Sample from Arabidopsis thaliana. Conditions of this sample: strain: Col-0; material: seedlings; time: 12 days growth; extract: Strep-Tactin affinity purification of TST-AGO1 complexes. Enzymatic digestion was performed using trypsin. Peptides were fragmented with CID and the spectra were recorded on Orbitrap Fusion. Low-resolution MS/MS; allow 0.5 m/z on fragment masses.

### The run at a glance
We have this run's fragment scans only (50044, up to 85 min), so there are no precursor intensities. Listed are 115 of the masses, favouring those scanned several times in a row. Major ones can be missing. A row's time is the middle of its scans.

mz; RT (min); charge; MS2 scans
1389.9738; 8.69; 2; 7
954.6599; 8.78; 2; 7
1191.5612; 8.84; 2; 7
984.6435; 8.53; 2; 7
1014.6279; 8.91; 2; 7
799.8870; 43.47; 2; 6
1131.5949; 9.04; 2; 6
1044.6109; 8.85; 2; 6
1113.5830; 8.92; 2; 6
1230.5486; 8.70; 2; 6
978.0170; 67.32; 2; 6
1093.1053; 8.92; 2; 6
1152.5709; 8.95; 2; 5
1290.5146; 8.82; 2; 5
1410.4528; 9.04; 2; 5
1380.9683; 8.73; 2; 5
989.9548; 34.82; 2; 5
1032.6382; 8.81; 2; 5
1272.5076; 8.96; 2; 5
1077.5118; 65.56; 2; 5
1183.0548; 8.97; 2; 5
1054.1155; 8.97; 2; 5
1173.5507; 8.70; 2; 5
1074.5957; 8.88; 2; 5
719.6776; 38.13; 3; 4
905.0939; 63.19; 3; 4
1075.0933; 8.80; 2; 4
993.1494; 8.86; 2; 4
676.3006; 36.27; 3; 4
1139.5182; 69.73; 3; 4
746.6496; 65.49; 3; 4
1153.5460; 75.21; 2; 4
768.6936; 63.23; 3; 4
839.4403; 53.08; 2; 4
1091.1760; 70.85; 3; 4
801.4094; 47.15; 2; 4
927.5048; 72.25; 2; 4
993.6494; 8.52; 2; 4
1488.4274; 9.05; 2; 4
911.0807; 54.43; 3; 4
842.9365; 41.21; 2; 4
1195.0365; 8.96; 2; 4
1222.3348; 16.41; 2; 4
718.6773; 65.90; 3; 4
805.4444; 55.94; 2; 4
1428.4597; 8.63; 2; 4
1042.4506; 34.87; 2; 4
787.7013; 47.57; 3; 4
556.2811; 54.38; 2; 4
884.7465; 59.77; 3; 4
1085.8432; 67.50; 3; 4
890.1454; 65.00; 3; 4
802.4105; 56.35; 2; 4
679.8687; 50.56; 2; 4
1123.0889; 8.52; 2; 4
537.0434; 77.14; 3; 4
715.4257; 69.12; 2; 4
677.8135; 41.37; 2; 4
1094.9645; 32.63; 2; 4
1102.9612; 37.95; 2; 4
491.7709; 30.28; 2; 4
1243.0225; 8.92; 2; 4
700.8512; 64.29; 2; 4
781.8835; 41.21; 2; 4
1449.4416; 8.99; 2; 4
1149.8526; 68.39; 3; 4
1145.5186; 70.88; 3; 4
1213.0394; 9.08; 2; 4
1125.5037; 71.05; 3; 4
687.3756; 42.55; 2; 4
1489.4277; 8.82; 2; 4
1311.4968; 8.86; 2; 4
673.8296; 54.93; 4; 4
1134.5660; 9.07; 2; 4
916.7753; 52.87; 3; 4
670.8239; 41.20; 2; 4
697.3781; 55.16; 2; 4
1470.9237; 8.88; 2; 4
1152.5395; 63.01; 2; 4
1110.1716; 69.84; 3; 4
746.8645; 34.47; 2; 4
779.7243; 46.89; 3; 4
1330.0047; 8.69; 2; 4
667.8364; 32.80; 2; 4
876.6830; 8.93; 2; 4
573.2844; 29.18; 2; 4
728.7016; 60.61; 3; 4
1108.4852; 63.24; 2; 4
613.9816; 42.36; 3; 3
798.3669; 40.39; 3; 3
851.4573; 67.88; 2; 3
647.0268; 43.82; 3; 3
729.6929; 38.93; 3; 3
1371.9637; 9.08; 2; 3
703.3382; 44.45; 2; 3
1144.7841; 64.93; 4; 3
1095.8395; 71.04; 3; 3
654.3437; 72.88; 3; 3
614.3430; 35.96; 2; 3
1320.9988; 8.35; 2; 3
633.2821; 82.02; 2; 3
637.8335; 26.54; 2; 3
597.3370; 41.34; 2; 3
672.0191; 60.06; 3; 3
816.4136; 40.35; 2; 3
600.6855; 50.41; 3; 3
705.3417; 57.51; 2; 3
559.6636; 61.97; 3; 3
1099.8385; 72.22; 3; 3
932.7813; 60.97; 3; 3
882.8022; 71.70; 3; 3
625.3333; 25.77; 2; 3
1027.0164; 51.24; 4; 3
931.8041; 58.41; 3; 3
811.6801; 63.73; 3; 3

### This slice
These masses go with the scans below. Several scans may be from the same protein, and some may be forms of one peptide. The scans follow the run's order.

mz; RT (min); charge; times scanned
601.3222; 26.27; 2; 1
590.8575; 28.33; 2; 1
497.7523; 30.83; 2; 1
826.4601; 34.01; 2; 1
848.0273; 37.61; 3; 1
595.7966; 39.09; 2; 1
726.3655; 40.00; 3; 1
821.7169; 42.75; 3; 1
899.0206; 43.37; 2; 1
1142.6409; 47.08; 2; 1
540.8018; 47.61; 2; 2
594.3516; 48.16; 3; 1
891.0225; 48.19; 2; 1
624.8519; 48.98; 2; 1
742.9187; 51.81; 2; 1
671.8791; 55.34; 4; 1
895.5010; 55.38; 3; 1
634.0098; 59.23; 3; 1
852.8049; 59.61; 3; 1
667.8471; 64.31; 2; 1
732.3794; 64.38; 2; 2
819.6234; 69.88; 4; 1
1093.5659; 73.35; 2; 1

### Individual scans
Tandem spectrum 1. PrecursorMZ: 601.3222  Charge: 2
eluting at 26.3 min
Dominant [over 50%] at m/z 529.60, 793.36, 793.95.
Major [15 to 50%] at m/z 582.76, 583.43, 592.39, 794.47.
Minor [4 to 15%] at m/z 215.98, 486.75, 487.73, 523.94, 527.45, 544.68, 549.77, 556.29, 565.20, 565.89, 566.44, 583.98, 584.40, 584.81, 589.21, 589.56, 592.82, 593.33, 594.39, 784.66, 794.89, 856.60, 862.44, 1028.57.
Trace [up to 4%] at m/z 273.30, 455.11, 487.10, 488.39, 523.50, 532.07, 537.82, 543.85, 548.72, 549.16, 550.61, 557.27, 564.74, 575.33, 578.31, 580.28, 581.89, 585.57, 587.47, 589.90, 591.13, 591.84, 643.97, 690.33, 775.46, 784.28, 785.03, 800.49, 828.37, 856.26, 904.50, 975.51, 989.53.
Putative peptide: none found

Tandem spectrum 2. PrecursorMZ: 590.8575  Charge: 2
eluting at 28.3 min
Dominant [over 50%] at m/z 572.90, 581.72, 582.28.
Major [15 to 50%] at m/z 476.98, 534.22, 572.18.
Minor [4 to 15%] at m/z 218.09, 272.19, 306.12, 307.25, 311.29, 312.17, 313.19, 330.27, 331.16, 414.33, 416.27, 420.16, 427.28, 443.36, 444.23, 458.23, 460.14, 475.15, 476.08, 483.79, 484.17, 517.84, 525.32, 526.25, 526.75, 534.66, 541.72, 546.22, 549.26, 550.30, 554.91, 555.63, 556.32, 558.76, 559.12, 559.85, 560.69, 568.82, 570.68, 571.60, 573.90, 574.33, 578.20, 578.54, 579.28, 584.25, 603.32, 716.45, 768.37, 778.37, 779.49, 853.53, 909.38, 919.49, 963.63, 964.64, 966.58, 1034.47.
Putative peptide: ITLHLKQEAK 0.99
Protein: Heat shock protein 90-6, mitochondrial (HSP90-6, F4JFN3)
Peak assignments: y2 at 218.09 | y3-NH3 at 330.27 | y7 2+ at 427.28 | y4-NH3 at 458.23 | y8 2+ at 483.79 | y9 2+ at 534.22 | b5 at 578.54 | precursor-H2O 2+ at 582.28 | y5 at 603.32 | y6 at 716.45 | y7 at 853.53 | b8 at 963.63 | b8 isotope at 964.64 | y8 at 966.58 | b9 at 1034.47

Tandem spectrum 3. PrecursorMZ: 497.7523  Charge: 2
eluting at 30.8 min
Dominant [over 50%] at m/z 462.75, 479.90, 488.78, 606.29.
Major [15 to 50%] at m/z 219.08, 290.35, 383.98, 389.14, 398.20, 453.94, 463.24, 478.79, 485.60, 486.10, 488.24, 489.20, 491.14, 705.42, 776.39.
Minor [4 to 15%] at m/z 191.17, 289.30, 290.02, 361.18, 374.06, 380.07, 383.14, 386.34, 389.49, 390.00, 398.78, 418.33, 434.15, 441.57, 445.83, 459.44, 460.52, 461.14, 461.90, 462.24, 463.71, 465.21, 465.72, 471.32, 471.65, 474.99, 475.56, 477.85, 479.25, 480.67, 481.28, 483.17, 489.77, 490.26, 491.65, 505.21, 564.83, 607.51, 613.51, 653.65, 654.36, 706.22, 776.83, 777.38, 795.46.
Putative peptide: AFAVTSENR 0.99
Protein: Multiple inositol polyphosphate phosphatase 1 (AT9943_LOCUS815, A0A7G2DS08)
Peak assignments: a2 at 191.17 | b2 at 219.08 | y2 at 289.30 | b3 at 290.02 | b4 at 389.14 | y3 at 418.33 | y8 2+ or a5 at 462.24 | precursor-H2O 2+ at 488.78 | y4 at 505.21 | y5 at 606.29 | y6 at 705.42 | y7 at 776.39

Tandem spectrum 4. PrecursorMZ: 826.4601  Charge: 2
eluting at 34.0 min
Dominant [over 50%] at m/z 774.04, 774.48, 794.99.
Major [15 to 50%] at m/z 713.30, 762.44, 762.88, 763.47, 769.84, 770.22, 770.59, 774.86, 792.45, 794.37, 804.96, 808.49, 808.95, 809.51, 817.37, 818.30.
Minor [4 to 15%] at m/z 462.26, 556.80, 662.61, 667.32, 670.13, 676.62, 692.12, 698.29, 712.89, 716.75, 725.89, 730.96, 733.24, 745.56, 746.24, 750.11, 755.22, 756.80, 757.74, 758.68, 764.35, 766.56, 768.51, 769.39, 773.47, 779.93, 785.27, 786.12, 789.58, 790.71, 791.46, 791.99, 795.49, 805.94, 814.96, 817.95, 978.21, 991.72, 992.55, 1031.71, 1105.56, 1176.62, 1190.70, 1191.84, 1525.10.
Putative peptide: SYLIAISGEKKPAM(+15.99)K 0.60
Protein: Photosystem I reaction center subunit III, chloroplastic (PSAF, Q9SHE8), if the peptide is right
Peak assignments: y4 at 462.26 | y14-H2O 2+ at 774.04 | precursor-H2O 2+ at 817.37 | y9 at 991.72 | y9 isotope at 992.55 | b11 at 1190.70 | b11 isotope at 1191.84

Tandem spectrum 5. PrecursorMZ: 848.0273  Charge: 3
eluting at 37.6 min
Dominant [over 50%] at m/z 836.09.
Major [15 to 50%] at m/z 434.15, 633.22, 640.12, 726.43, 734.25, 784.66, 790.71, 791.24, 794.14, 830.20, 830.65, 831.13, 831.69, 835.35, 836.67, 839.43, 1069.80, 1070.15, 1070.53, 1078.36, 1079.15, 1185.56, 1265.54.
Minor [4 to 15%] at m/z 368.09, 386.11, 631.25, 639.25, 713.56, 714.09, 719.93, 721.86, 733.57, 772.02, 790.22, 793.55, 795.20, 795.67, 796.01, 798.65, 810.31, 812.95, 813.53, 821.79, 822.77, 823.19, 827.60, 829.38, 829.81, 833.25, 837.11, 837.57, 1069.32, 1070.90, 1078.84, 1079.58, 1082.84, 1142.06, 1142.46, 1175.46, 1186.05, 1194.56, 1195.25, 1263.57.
Putative peptide: unknown

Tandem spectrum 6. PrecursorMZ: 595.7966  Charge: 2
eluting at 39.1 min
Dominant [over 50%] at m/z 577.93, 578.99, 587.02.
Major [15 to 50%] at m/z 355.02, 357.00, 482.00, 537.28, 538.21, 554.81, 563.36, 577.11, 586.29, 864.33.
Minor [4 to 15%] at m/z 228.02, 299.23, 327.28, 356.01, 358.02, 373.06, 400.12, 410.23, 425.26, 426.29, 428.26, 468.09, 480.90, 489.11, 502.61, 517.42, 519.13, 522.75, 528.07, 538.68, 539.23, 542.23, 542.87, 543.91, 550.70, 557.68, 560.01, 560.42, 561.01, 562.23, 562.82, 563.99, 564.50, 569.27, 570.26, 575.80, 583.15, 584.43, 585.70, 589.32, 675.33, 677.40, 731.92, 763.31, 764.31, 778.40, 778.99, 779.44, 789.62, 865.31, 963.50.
Putative peptide: GGLVTC(+57.02)DEIAR 0.90
Protein: Flavonol 3-O-glucosyltransferase UGT71C4 (UGT71C4, Q9LML6)
Peak assignments: a4 at 299.23 | b4 at 327.28 | b5-H2O at 410.23 | b5 at 428.26 | y9 2+ at 538.68 | b6-H2O at 570.26 | precursor-H2O 2+ at 587.02 | a7 at 675.33 | y6 at 763.31 | y6 isotope at 764.31 | y7 at 864.33 | y7 isotope at 865.31 | y8 at 963.50

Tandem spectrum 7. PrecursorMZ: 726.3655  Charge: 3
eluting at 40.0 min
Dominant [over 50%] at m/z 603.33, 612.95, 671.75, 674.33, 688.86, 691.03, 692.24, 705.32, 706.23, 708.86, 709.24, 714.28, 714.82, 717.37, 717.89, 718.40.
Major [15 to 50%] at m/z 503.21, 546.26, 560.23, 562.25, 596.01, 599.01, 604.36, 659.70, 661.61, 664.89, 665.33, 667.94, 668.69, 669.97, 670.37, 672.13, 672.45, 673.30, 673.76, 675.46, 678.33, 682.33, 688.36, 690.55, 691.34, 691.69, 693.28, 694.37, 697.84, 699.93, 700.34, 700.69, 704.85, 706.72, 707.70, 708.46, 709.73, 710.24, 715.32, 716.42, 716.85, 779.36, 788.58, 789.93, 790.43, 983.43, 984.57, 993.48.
Putative peptide: AVIESVTGSSATSNAQAGGNSIR 0.60
Protein: mRNA export factor GLE1 (GLE1, Q0WPZ7), if the peptide is right
Peak assignments: y5 at 546.26 | b13 2+ at 596.01 | y6 at 603.33 | y6 isotope at 604.36 | y7 at 674.33 | y7 isotope at 675.46 | b7-H2O at 682.33 | b15 2+ at 688.36 | b7 at 700.34 | y17 2+ at 789.93

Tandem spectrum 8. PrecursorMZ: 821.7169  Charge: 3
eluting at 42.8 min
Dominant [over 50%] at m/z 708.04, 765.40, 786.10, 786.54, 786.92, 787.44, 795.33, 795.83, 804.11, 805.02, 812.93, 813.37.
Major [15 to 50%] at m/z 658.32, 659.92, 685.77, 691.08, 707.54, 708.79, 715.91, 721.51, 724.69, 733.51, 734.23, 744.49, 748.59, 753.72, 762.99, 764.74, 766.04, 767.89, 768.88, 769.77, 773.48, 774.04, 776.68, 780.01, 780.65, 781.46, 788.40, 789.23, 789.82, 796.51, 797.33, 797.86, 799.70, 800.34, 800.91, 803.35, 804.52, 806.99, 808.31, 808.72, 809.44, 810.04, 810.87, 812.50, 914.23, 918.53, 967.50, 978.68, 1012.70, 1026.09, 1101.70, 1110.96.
Putative peptide: ENDVRKPESEDVFMEEDVAPK 0.90
Protein: SART-1 family protein DOT2 (DOT2, Q9LFE0)
Peak assignments: y6 at 658.32 | y13 2+ at 748.59 | b13 2+ at 773.48 | y14 2+ at 812.93 | y8 at 918.53 | y19 2+ or b19 2+ at 1110.96

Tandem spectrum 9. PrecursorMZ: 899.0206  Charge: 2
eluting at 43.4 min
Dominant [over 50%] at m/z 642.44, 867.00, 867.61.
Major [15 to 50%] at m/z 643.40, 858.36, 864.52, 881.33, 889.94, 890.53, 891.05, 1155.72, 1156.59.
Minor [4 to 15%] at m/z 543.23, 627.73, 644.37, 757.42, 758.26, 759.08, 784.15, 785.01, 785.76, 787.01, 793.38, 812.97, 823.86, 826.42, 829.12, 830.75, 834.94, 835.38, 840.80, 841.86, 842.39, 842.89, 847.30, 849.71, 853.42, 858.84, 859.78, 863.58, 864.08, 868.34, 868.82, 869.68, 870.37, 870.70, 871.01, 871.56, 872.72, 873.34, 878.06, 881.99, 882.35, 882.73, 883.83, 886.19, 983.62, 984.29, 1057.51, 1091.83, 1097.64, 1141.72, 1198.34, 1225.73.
Putative peptide: KPAM(+15.99)KEIIIDVPLASR 0.90
Protein: Photosystem I reaction center subunit III, chloroplastic (PSAF, Q9SHE8)
Peak assignments: y5 at 543.23 | y6 at 642.44 | y6 isotope at 643.40 | y7 at 757.42 | y15 2+ at 834.94 | y8-NH3 at 853.42 | precursor-H2O 2+ at 889.94 | y9 at 983.62 | b10 at 1155.72 | y11 at 1225.73

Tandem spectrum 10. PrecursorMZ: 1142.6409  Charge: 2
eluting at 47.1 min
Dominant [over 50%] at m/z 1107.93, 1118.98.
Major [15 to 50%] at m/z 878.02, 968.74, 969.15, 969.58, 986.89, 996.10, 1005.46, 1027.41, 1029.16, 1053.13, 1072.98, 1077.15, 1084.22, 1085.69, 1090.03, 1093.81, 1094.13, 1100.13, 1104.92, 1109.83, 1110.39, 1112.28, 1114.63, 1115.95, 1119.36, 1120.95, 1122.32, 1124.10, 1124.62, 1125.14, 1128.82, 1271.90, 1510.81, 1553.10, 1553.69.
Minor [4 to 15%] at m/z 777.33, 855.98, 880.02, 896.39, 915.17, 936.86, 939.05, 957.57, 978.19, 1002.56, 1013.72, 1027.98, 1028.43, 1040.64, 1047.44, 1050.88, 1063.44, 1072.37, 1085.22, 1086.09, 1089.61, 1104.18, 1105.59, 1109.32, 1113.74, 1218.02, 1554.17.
Putative peptide: LYAPESAPALALNAQIEKTKR 0.90
Protein: Photosystem I reaction center subunit III, chloroplastic (PSAF, Q9SHE8)
Peak assignments: y18 2+ at 969.15 | b10 at 1013.72 | y11 at 1271.90 | b15 at 1510.81 | y14 at 1553.10

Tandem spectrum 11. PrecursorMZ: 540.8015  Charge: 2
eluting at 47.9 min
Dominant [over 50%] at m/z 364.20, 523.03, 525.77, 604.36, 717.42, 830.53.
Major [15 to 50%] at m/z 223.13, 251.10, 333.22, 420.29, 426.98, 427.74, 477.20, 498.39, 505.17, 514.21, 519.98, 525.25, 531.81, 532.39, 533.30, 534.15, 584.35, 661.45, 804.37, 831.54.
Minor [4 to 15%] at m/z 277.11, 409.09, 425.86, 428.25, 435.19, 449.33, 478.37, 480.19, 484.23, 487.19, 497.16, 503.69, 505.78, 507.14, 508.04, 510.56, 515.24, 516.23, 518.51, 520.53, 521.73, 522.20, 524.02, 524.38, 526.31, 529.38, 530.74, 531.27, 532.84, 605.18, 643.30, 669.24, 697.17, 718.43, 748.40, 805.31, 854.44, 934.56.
Putative peptide: SYLIAISGEK 0.99
Protein: Photosystem I reaction center subunit III, chloroplastic (PSAF, Q9SHE8)
Peak assignments: a2 at 223.13 | b2 at 251.10 | y3 at 333.22 | b3 at 364.20 | y4 at 420.29 | a4 at 449.33 | b4 at 477.20 | b4 isotope at 478.37 | precursor-H2O 2+ at 531.81 | y5 at 533.30 | y5 isotope at 534.15 | y6 at 604.36 | y6 isotope at 605.18 | b6-H2O at 643.30 | b6 at 661.45 | y7 at 717.42 | y7 isotope at 718.43 | b7 at 748.40 | y8 at 830.53 | y8 isotope at 831.54 | b9 at 934.56

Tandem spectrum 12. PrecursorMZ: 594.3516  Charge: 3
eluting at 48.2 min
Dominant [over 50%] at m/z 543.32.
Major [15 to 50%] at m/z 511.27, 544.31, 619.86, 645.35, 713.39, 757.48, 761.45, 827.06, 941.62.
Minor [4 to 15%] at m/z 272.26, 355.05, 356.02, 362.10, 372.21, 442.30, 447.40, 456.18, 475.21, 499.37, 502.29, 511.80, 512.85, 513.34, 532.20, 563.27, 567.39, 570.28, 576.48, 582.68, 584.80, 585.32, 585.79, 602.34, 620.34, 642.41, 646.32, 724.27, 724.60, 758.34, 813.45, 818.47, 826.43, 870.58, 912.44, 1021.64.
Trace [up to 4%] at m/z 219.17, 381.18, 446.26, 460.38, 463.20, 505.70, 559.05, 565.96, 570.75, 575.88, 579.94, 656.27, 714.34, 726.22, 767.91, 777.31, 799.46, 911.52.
Against scan 9, this peptide measures about 15.99 Da lighter. Shared peaks include that scan's y5, y6 and y7. Moved by the same mass, divided by the ion's charge: scan 9's y15 2+ to 827.06.
Putative peptide: KPAMKEIIIDVPLASR 0.90
Protein: Photosystem I reaction center subunit III, chloroplastic (PSAF, Q9SHE8)
Peak assignments: b8-H2O 2+ at 447.40 | b8 2+ at 456.18 | b9 2+ at 512.85 | y5 at 543.32 | y5 isotope at 544.31 | b10 2+ at 570.28 | b11 2+ at 619.86 | y6 at 642.41 | y7 at 757.48 | y7 isotope at 758.34 | y15 2+ at 827.06 | y8 at 870.58 | b8 at 911.52

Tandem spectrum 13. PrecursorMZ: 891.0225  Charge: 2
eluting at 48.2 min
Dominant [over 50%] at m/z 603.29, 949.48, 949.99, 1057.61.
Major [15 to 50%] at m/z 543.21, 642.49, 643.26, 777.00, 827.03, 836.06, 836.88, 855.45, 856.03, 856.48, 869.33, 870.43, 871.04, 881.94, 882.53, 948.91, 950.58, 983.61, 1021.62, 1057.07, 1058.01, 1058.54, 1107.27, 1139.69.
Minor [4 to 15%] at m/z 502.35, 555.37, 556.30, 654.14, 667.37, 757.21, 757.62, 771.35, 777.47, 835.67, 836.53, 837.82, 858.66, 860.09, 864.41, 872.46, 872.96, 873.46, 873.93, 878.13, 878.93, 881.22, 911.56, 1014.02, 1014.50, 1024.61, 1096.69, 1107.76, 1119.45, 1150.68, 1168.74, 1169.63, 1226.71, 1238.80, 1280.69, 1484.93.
The same neutral mass as scan 12, at another charge and at about the same time. Shared peaks include that scan's b8, y5, y6, y7, y8 and y15 2+.
Putative peptide: KPAMKEIIIDVPLASR 0.99
Protein: Photosystem I reaction center subunit III, chloroplastic (PSAF, Q9SHE8)
Peak assignments: y5 at 543.21 | b5 at 556.30 | y6 at 642.49 | b6-H2O at 667.37 | y7 at 757.21 | y15 2+ at 827.03 | y8 at 870.43 | precursor-H2O 2+ at 881.94 | b8 at 911.56 | y9 at 983.61 | b9 at 1024.61 | y10 at 1096.69 | b10 at 1139.69 | b11 at 1238.80 | y13 at 1484.93

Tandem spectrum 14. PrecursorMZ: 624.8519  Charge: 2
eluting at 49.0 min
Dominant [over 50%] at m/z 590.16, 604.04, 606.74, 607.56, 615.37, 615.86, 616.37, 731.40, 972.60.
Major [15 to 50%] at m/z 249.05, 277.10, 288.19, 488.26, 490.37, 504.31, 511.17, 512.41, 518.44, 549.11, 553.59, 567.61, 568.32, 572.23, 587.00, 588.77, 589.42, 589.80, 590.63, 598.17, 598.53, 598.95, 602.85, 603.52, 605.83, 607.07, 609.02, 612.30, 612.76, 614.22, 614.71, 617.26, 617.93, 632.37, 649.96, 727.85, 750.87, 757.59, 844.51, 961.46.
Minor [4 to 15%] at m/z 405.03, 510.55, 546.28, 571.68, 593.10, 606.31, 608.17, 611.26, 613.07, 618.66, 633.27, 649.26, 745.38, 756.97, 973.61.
Putative peptide: LYGALVQTDIR 0.99
Protein: mRNA export factor GLE1 (GLE1, Q0WPZ7)
Peak assignments: b2 at 277.10 | y2 at 288.19 | a5 at 490.37 | y4 at 504.31 | b5 at 518.44 | y10 2+ at 568.32 | precursor-H2O 2+ at 615.86 | y5 at 632.37 | y5 isotope at 633.27 | y6 at 731.40 | b7 at 745.38 | y7 at 844.51 | b9 at 961.46 | y9 at 972.60 | y9 isotope at 973.61

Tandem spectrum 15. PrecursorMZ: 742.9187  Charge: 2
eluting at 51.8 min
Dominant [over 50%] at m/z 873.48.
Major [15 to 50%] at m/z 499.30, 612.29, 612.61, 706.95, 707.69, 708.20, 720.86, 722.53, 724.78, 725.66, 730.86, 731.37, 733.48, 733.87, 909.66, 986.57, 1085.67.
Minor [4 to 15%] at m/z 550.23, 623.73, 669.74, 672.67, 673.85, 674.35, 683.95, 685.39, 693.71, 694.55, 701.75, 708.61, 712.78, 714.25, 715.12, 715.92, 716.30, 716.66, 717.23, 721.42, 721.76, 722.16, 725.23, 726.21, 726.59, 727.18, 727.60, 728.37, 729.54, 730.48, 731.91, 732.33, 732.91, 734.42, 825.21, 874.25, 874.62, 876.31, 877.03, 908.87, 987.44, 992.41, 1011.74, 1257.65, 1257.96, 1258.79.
Putative peptide: KVTAVIPYFGYAR 0.90
Protein: Ribose-phosphate pyrophosphokinase 1, chloroplastic (PRS1, Q42581) (or a close relative)
Peak assignments: b5 at 499.30 | b6 at 612.61 | precursor-H2O 2+ at 733.87 | y7 at 873.48 | y8 at 986.57 | y8 isotope at 987.44 | y9 at 1085.67 | y11 at 1257.65

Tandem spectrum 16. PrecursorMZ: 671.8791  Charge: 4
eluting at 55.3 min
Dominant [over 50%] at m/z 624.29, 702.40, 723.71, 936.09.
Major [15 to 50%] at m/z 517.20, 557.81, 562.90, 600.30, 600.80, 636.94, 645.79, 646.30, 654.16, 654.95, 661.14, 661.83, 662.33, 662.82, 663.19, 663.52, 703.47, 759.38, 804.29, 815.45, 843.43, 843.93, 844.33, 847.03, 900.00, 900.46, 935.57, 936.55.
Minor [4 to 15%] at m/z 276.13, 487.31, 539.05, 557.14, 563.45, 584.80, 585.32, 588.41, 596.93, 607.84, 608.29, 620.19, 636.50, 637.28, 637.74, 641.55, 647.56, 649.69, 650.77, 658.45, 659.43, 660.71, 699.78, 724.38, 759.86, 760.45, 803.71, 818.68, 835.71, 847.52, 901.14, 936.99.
Putative peptide: KLESSLKLYAPESAPALALNAQIEK 0.99
Protein: Photosystem I reaction center subunit III, chloroplastic (PSAF, Q9SHE8)
Peak assignments: y2 at 276.13 | y4 at 517.20 | y5 at 588.41 | b17 3+ at 600.80 | y12 2+ at 620.19 | b18 3+ at 624.29 | b6 at 658.45 | b19 3+ at 661.83 | y6 at 702.40 | y6 isotope at 703.47 | b21 3+ or b13 2+ at 723.71 | b14 2+ at 759.38 | y7 at 815.45 | b16 2+ at 843.93 | b17 2+ at 900.46 | b18 2+ at 935.57

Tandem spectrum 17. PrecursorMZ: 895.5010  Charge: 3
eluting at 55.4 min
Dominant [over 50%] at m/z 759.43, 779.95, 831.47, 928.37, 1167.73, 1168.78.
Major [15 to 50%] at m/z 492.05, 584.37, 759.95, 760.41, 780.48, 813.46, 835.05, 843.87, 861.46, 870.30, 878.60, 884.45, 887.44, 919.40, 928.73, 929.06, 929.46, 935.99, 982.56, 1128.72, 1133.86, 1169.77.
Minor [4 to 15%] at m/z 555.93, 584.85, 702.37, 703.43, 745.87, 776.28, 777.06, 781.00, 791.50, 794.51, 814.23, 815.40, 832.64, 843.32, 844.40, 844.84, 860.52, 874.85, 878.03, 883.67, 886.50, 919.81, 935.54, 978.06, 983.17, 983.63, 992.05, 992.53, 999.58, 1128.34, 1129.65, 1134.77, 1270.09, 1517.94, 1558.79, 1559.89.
Same neutral mass as scan 16, in a different charge state and at about the same time. Shared peaks include that scan's b14 2+, b16 2+, b18 2+ and y6.
Putative peptide: KLESSLKLYAPESAPALALNAQIEK 0.90
Protein: Photosystem I reaction center subunit III, chloroplastic (PSAF, Q9SHE8)
Peak assignments: y11 2+ at 584.37 | y6 at 702.37 | b14 2+ at 759.43 | y15 2+ at 776.28 | b16 2+ at 843.87 | y8 at 886.50 | b18 2+ at 935.99 | y9-NH3 at 982.56 | b19-H2O 2+ at 983.17 | b19 2+ at 992.53 | y9 at 999.58 | y11 at 1167.73 | b14 at 1517.94

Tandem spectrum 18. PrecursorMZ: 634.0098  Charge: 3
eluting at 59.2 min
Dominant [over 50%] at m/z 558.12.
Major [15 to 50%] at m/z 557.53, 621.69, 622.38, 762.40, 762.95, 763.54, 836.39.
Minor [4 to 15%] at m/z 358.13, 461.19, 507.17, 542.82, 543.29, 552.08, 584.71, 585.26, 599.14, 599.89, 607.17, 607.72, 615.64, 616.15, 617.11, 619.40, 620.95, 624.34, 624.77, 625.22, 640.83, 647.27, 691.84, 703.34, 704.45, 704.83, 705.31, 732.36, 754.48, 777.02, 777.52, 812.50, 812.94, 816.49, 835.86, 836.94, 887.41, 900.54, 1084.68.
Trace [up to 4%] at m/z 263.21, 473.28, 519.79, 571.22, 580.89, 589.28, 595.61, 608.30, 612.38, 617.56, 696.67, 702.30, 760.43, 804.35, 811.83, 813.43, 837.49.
Putative peptide: LYAPESAPALALNAQ(+0.98)IEK 0.80 or LYAPESAPALALN(+0.98)AQIEK 0.05
The doubt is over which residue is modified.
Protein: Photosystem I reaction center subunit III, chloroplastic (PSAF, Q9SHE8)
Peak assignments (best match): b11 2+ at 542.82 | y5 at 589.28 | b12 2+ at 599.14 | y6 at 703.34 | y6 isotope at 704.45 | b7 at 732.36 | y15 2+ at 777.02 | y7 at 816.49 | y8 at 887.41 | b9 at 900.54 | b11 at 1084.68

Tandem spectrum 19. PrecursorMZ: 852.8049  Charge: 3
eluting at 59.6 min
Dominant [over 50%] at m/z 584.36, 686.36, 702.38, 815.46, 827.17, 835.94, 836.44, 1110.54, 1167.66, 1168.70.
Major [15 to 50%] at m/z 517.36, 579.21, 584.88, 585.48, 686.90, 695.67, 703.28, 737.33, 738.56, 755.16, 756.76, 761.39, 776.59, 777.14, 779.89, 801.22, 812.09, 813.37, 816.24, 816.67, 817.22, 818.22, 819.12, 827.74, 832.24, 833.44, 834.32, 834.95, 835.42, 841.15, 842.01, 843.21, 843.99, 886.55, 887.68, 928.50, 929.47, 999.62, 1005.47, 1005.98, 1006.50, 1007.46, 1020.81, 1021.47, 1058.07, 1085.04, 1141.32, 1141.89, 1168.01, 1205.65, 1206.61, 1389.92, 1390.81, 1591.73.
Against scan 17, this peptide measures about 128.09 Da lighter. Shared peaks include scan 17's y6, y8, y9, y11, y11 2+ and y15 2+. Shifted by that mass, divided by the ion's charge: that scan's b14 to 1389.92 (b13 here), b14 2+ to 695.67 (b13 2+ here), b16 2+ to 779.89 (b15 2+ here), b19 2+ to 928.50 (b18 2+ here).
Putative peptide: LESSLKLYAPESAPALALNAQIEK 0.90
Protein: Photosystem I reaction center subunit III, chloroplastic (PSAF, Q9SHE8)
Peak assignments: y4 at 517.36 | y11 2+ at 584.36 | b13 2+ at 695.67 | y6 at 702.38 | y15 2+ at 776.59 | b15 2+ at 779.89 | y16 2+ at 812.09 | y7 at 815.46 | b16 2+ at 836.44 | y8 at 886.55 | y8 isotope at 887.68 | b18 2+ at 928.50 | y9 at 999.62 | b9 at 1005.47 | b20 2+ at 1020.81 | b21 2+ at 1085.04 | b22 2+ at 1141.32 | y11 at 1167.66 | b23 2+ at 1205.65 | b13 at 1389.92 | b13 isotope at 1390.81

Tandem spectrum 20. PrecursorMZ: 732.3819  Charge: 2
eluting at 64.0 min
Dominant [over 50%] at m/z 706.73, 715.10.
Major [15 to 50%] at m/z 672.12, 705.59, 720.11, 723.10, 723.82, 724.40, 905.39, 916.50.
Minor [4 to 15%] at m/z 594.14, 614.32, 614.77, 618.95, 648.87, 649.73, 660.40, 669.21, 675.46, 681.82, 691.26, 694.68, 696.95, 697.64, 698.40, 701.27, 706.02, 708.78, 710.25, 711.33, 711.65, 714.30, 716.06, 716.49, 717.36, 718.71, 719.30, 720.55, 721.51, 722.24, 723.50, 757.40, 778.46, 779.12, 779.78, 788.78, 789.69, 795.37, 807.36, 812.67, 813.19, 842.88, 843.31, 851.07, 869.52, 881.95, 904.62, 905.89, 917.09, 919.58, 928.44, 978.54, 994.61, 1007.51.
Putative peptide: no peptide assigned

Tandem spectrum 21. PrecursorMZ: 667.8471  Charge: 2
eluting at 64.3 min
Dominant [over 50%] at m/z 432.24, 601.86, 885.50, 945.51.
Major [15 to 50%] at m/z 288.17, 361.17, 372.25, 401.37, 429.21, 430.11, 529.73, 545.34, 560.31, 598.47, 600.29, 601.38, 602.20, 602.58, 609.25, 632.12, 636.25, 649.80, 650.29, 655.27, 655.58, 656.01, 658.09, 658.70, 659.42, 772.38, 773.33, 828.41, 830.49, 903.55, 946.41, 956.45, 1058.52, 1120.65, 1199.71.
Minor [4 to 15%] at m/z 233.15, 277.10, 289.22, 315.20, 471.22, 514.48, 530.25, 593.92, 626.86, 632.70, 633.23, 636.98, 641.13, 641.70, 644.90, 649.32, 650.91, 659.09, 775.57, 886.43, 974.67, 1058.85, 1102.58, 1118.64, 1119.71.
Putative peptide: EFLN(+0.98)GDLIAKDV 0.99
Protein: Photosystem I reaction center subunit III, chloroplastic (PSAF, Q9SHE8)
Peak assignments: y2 at 233.15 | b2 at 277.10 | y3 at 361.17 | b3-H2O at 372.25 | y4 at 432.24 | y10 2+ at 529.73 | y5 at 545.34 | a6 at 649.32 | precursor-H2O 2+ at 658.70 | b7-H2O at 772.38 | y8 at 830.49 | b8-H2O at 885.50 | b8 at 903.55 | y9 at 945.51 | y9 isotope at 946.41 | b9-H2O at 956.45 | y10 at 1058.52 | b10 at 1102.58

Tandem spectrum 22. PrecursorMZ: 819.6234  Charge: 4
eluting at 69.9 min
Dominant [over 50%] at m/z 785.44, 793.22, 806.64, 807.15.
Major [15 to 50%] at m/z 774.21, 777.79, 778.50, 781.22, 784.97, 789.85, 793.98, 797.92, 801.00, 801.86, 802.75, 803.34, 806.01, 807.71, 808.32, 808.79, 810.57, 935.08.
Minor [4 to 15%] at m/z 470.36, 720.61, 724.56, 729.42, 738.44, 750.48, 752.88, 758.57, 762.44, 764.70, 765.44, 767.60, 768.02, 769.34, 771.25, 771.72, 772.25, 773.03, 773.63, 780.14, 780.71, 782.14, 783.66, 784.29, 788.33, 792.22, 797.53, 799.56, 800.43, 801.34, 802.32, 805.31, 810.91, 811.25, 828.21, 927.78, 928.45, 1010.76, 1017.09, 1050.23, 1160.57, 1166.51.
Putative peptide: unassigned

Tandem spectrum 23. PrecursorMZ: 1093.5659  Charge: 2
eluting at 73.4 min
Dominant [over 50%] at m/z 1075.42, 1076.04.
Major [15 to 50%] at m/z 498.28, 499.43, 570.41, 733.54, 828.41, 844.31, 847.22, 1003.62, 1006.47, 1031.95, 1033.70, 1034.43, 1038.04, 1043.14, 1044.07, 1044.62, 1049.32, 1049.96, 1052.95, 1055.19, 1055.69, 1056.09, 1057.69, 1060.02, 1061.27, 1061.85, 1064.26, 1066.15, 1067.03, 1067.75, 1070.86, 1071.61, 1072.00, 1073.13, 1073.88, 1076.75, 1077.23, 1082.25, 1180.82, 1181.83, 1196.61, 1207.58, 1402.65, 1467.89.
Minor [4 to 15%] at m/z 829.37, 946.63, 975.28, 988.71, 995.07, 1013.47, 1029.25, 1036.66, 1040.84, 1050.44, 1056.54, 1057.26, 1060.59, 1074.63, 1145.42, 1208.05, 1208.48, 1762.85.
Putative peptide: none found

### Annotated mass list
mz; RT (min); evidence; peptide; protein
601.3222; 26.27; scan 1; unknown; -
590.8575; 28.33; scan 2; ITLHLKQEAK; HSP90-6
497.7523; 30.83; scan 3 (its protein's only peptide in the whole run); AFAVTSENR; Multiple inositol polyphosphate phosphatase 1 (A0A7G2DS08) (rests on one peptide)
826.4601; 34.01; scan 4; SYLIAISGEKKPAM(+15.99)K (uncertain); PSAF, if the peptide is right
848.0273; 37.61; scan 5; unknown; -
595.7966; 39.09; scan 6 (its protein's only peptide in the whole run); GGLVTC(+57.02)DEIAR; UGT71C4 (rests on one peptide)
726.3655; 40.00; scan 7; AVIESVTGSSATSNAQAGGNSIR (uncertain); GLE1, if the peptide is right
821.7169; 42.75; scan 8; ENDVRKPESEDVFMEEDVAPK; DOT2
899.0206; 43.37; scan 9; KPAM(+15.99)KEIIIDVPLASR; PSAF
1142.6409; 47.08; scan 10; LYAPESAPALALNAQIEKTKR; PSAF
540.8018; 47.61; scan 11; SYLIAISGEK; PSAF
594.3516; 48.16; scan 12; KPAMKEIIIDVPLASR; PSAF
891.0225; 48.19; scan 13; KPAMKEIIIDVPLASR; PSAF
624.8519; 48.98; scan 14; LYGALVQTDIR; GLE1
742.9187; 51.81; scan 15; KVTAVIPYFGYAR; PRS1 (or a close relative)
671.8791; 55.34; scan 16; KLESSLKLYAPESAPALALNAQIEK; PSAF
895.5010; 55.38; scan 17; KLESSLKLYAPESAPALALNAQIEK; PSAF
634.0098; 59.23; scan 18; LYAPESAPALALNAQ(+0.98)IEK (site uncertain); PSAF
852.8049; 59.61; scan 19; LESSLKLYAPESAPALALNAQIEK; PSAF
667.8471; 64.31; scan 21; EFLN(+0.98)GDLIAKDV; PSAF
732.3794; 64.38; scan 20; unknown; -
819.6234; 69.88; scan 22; unknown; -
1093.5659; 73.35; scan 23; unknown; -

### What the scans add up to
- Scans 9, 10, 11, 12, 13, 16, 17, 18, 19 and 21: 7 peptides of Photosystem I reaction center subunit III, chloroplastic (PSAF, Q9SHE8). These scans cover residues 91-118, 170-195 and 210-221 of its 221 residues. Scan 4 may belong here too.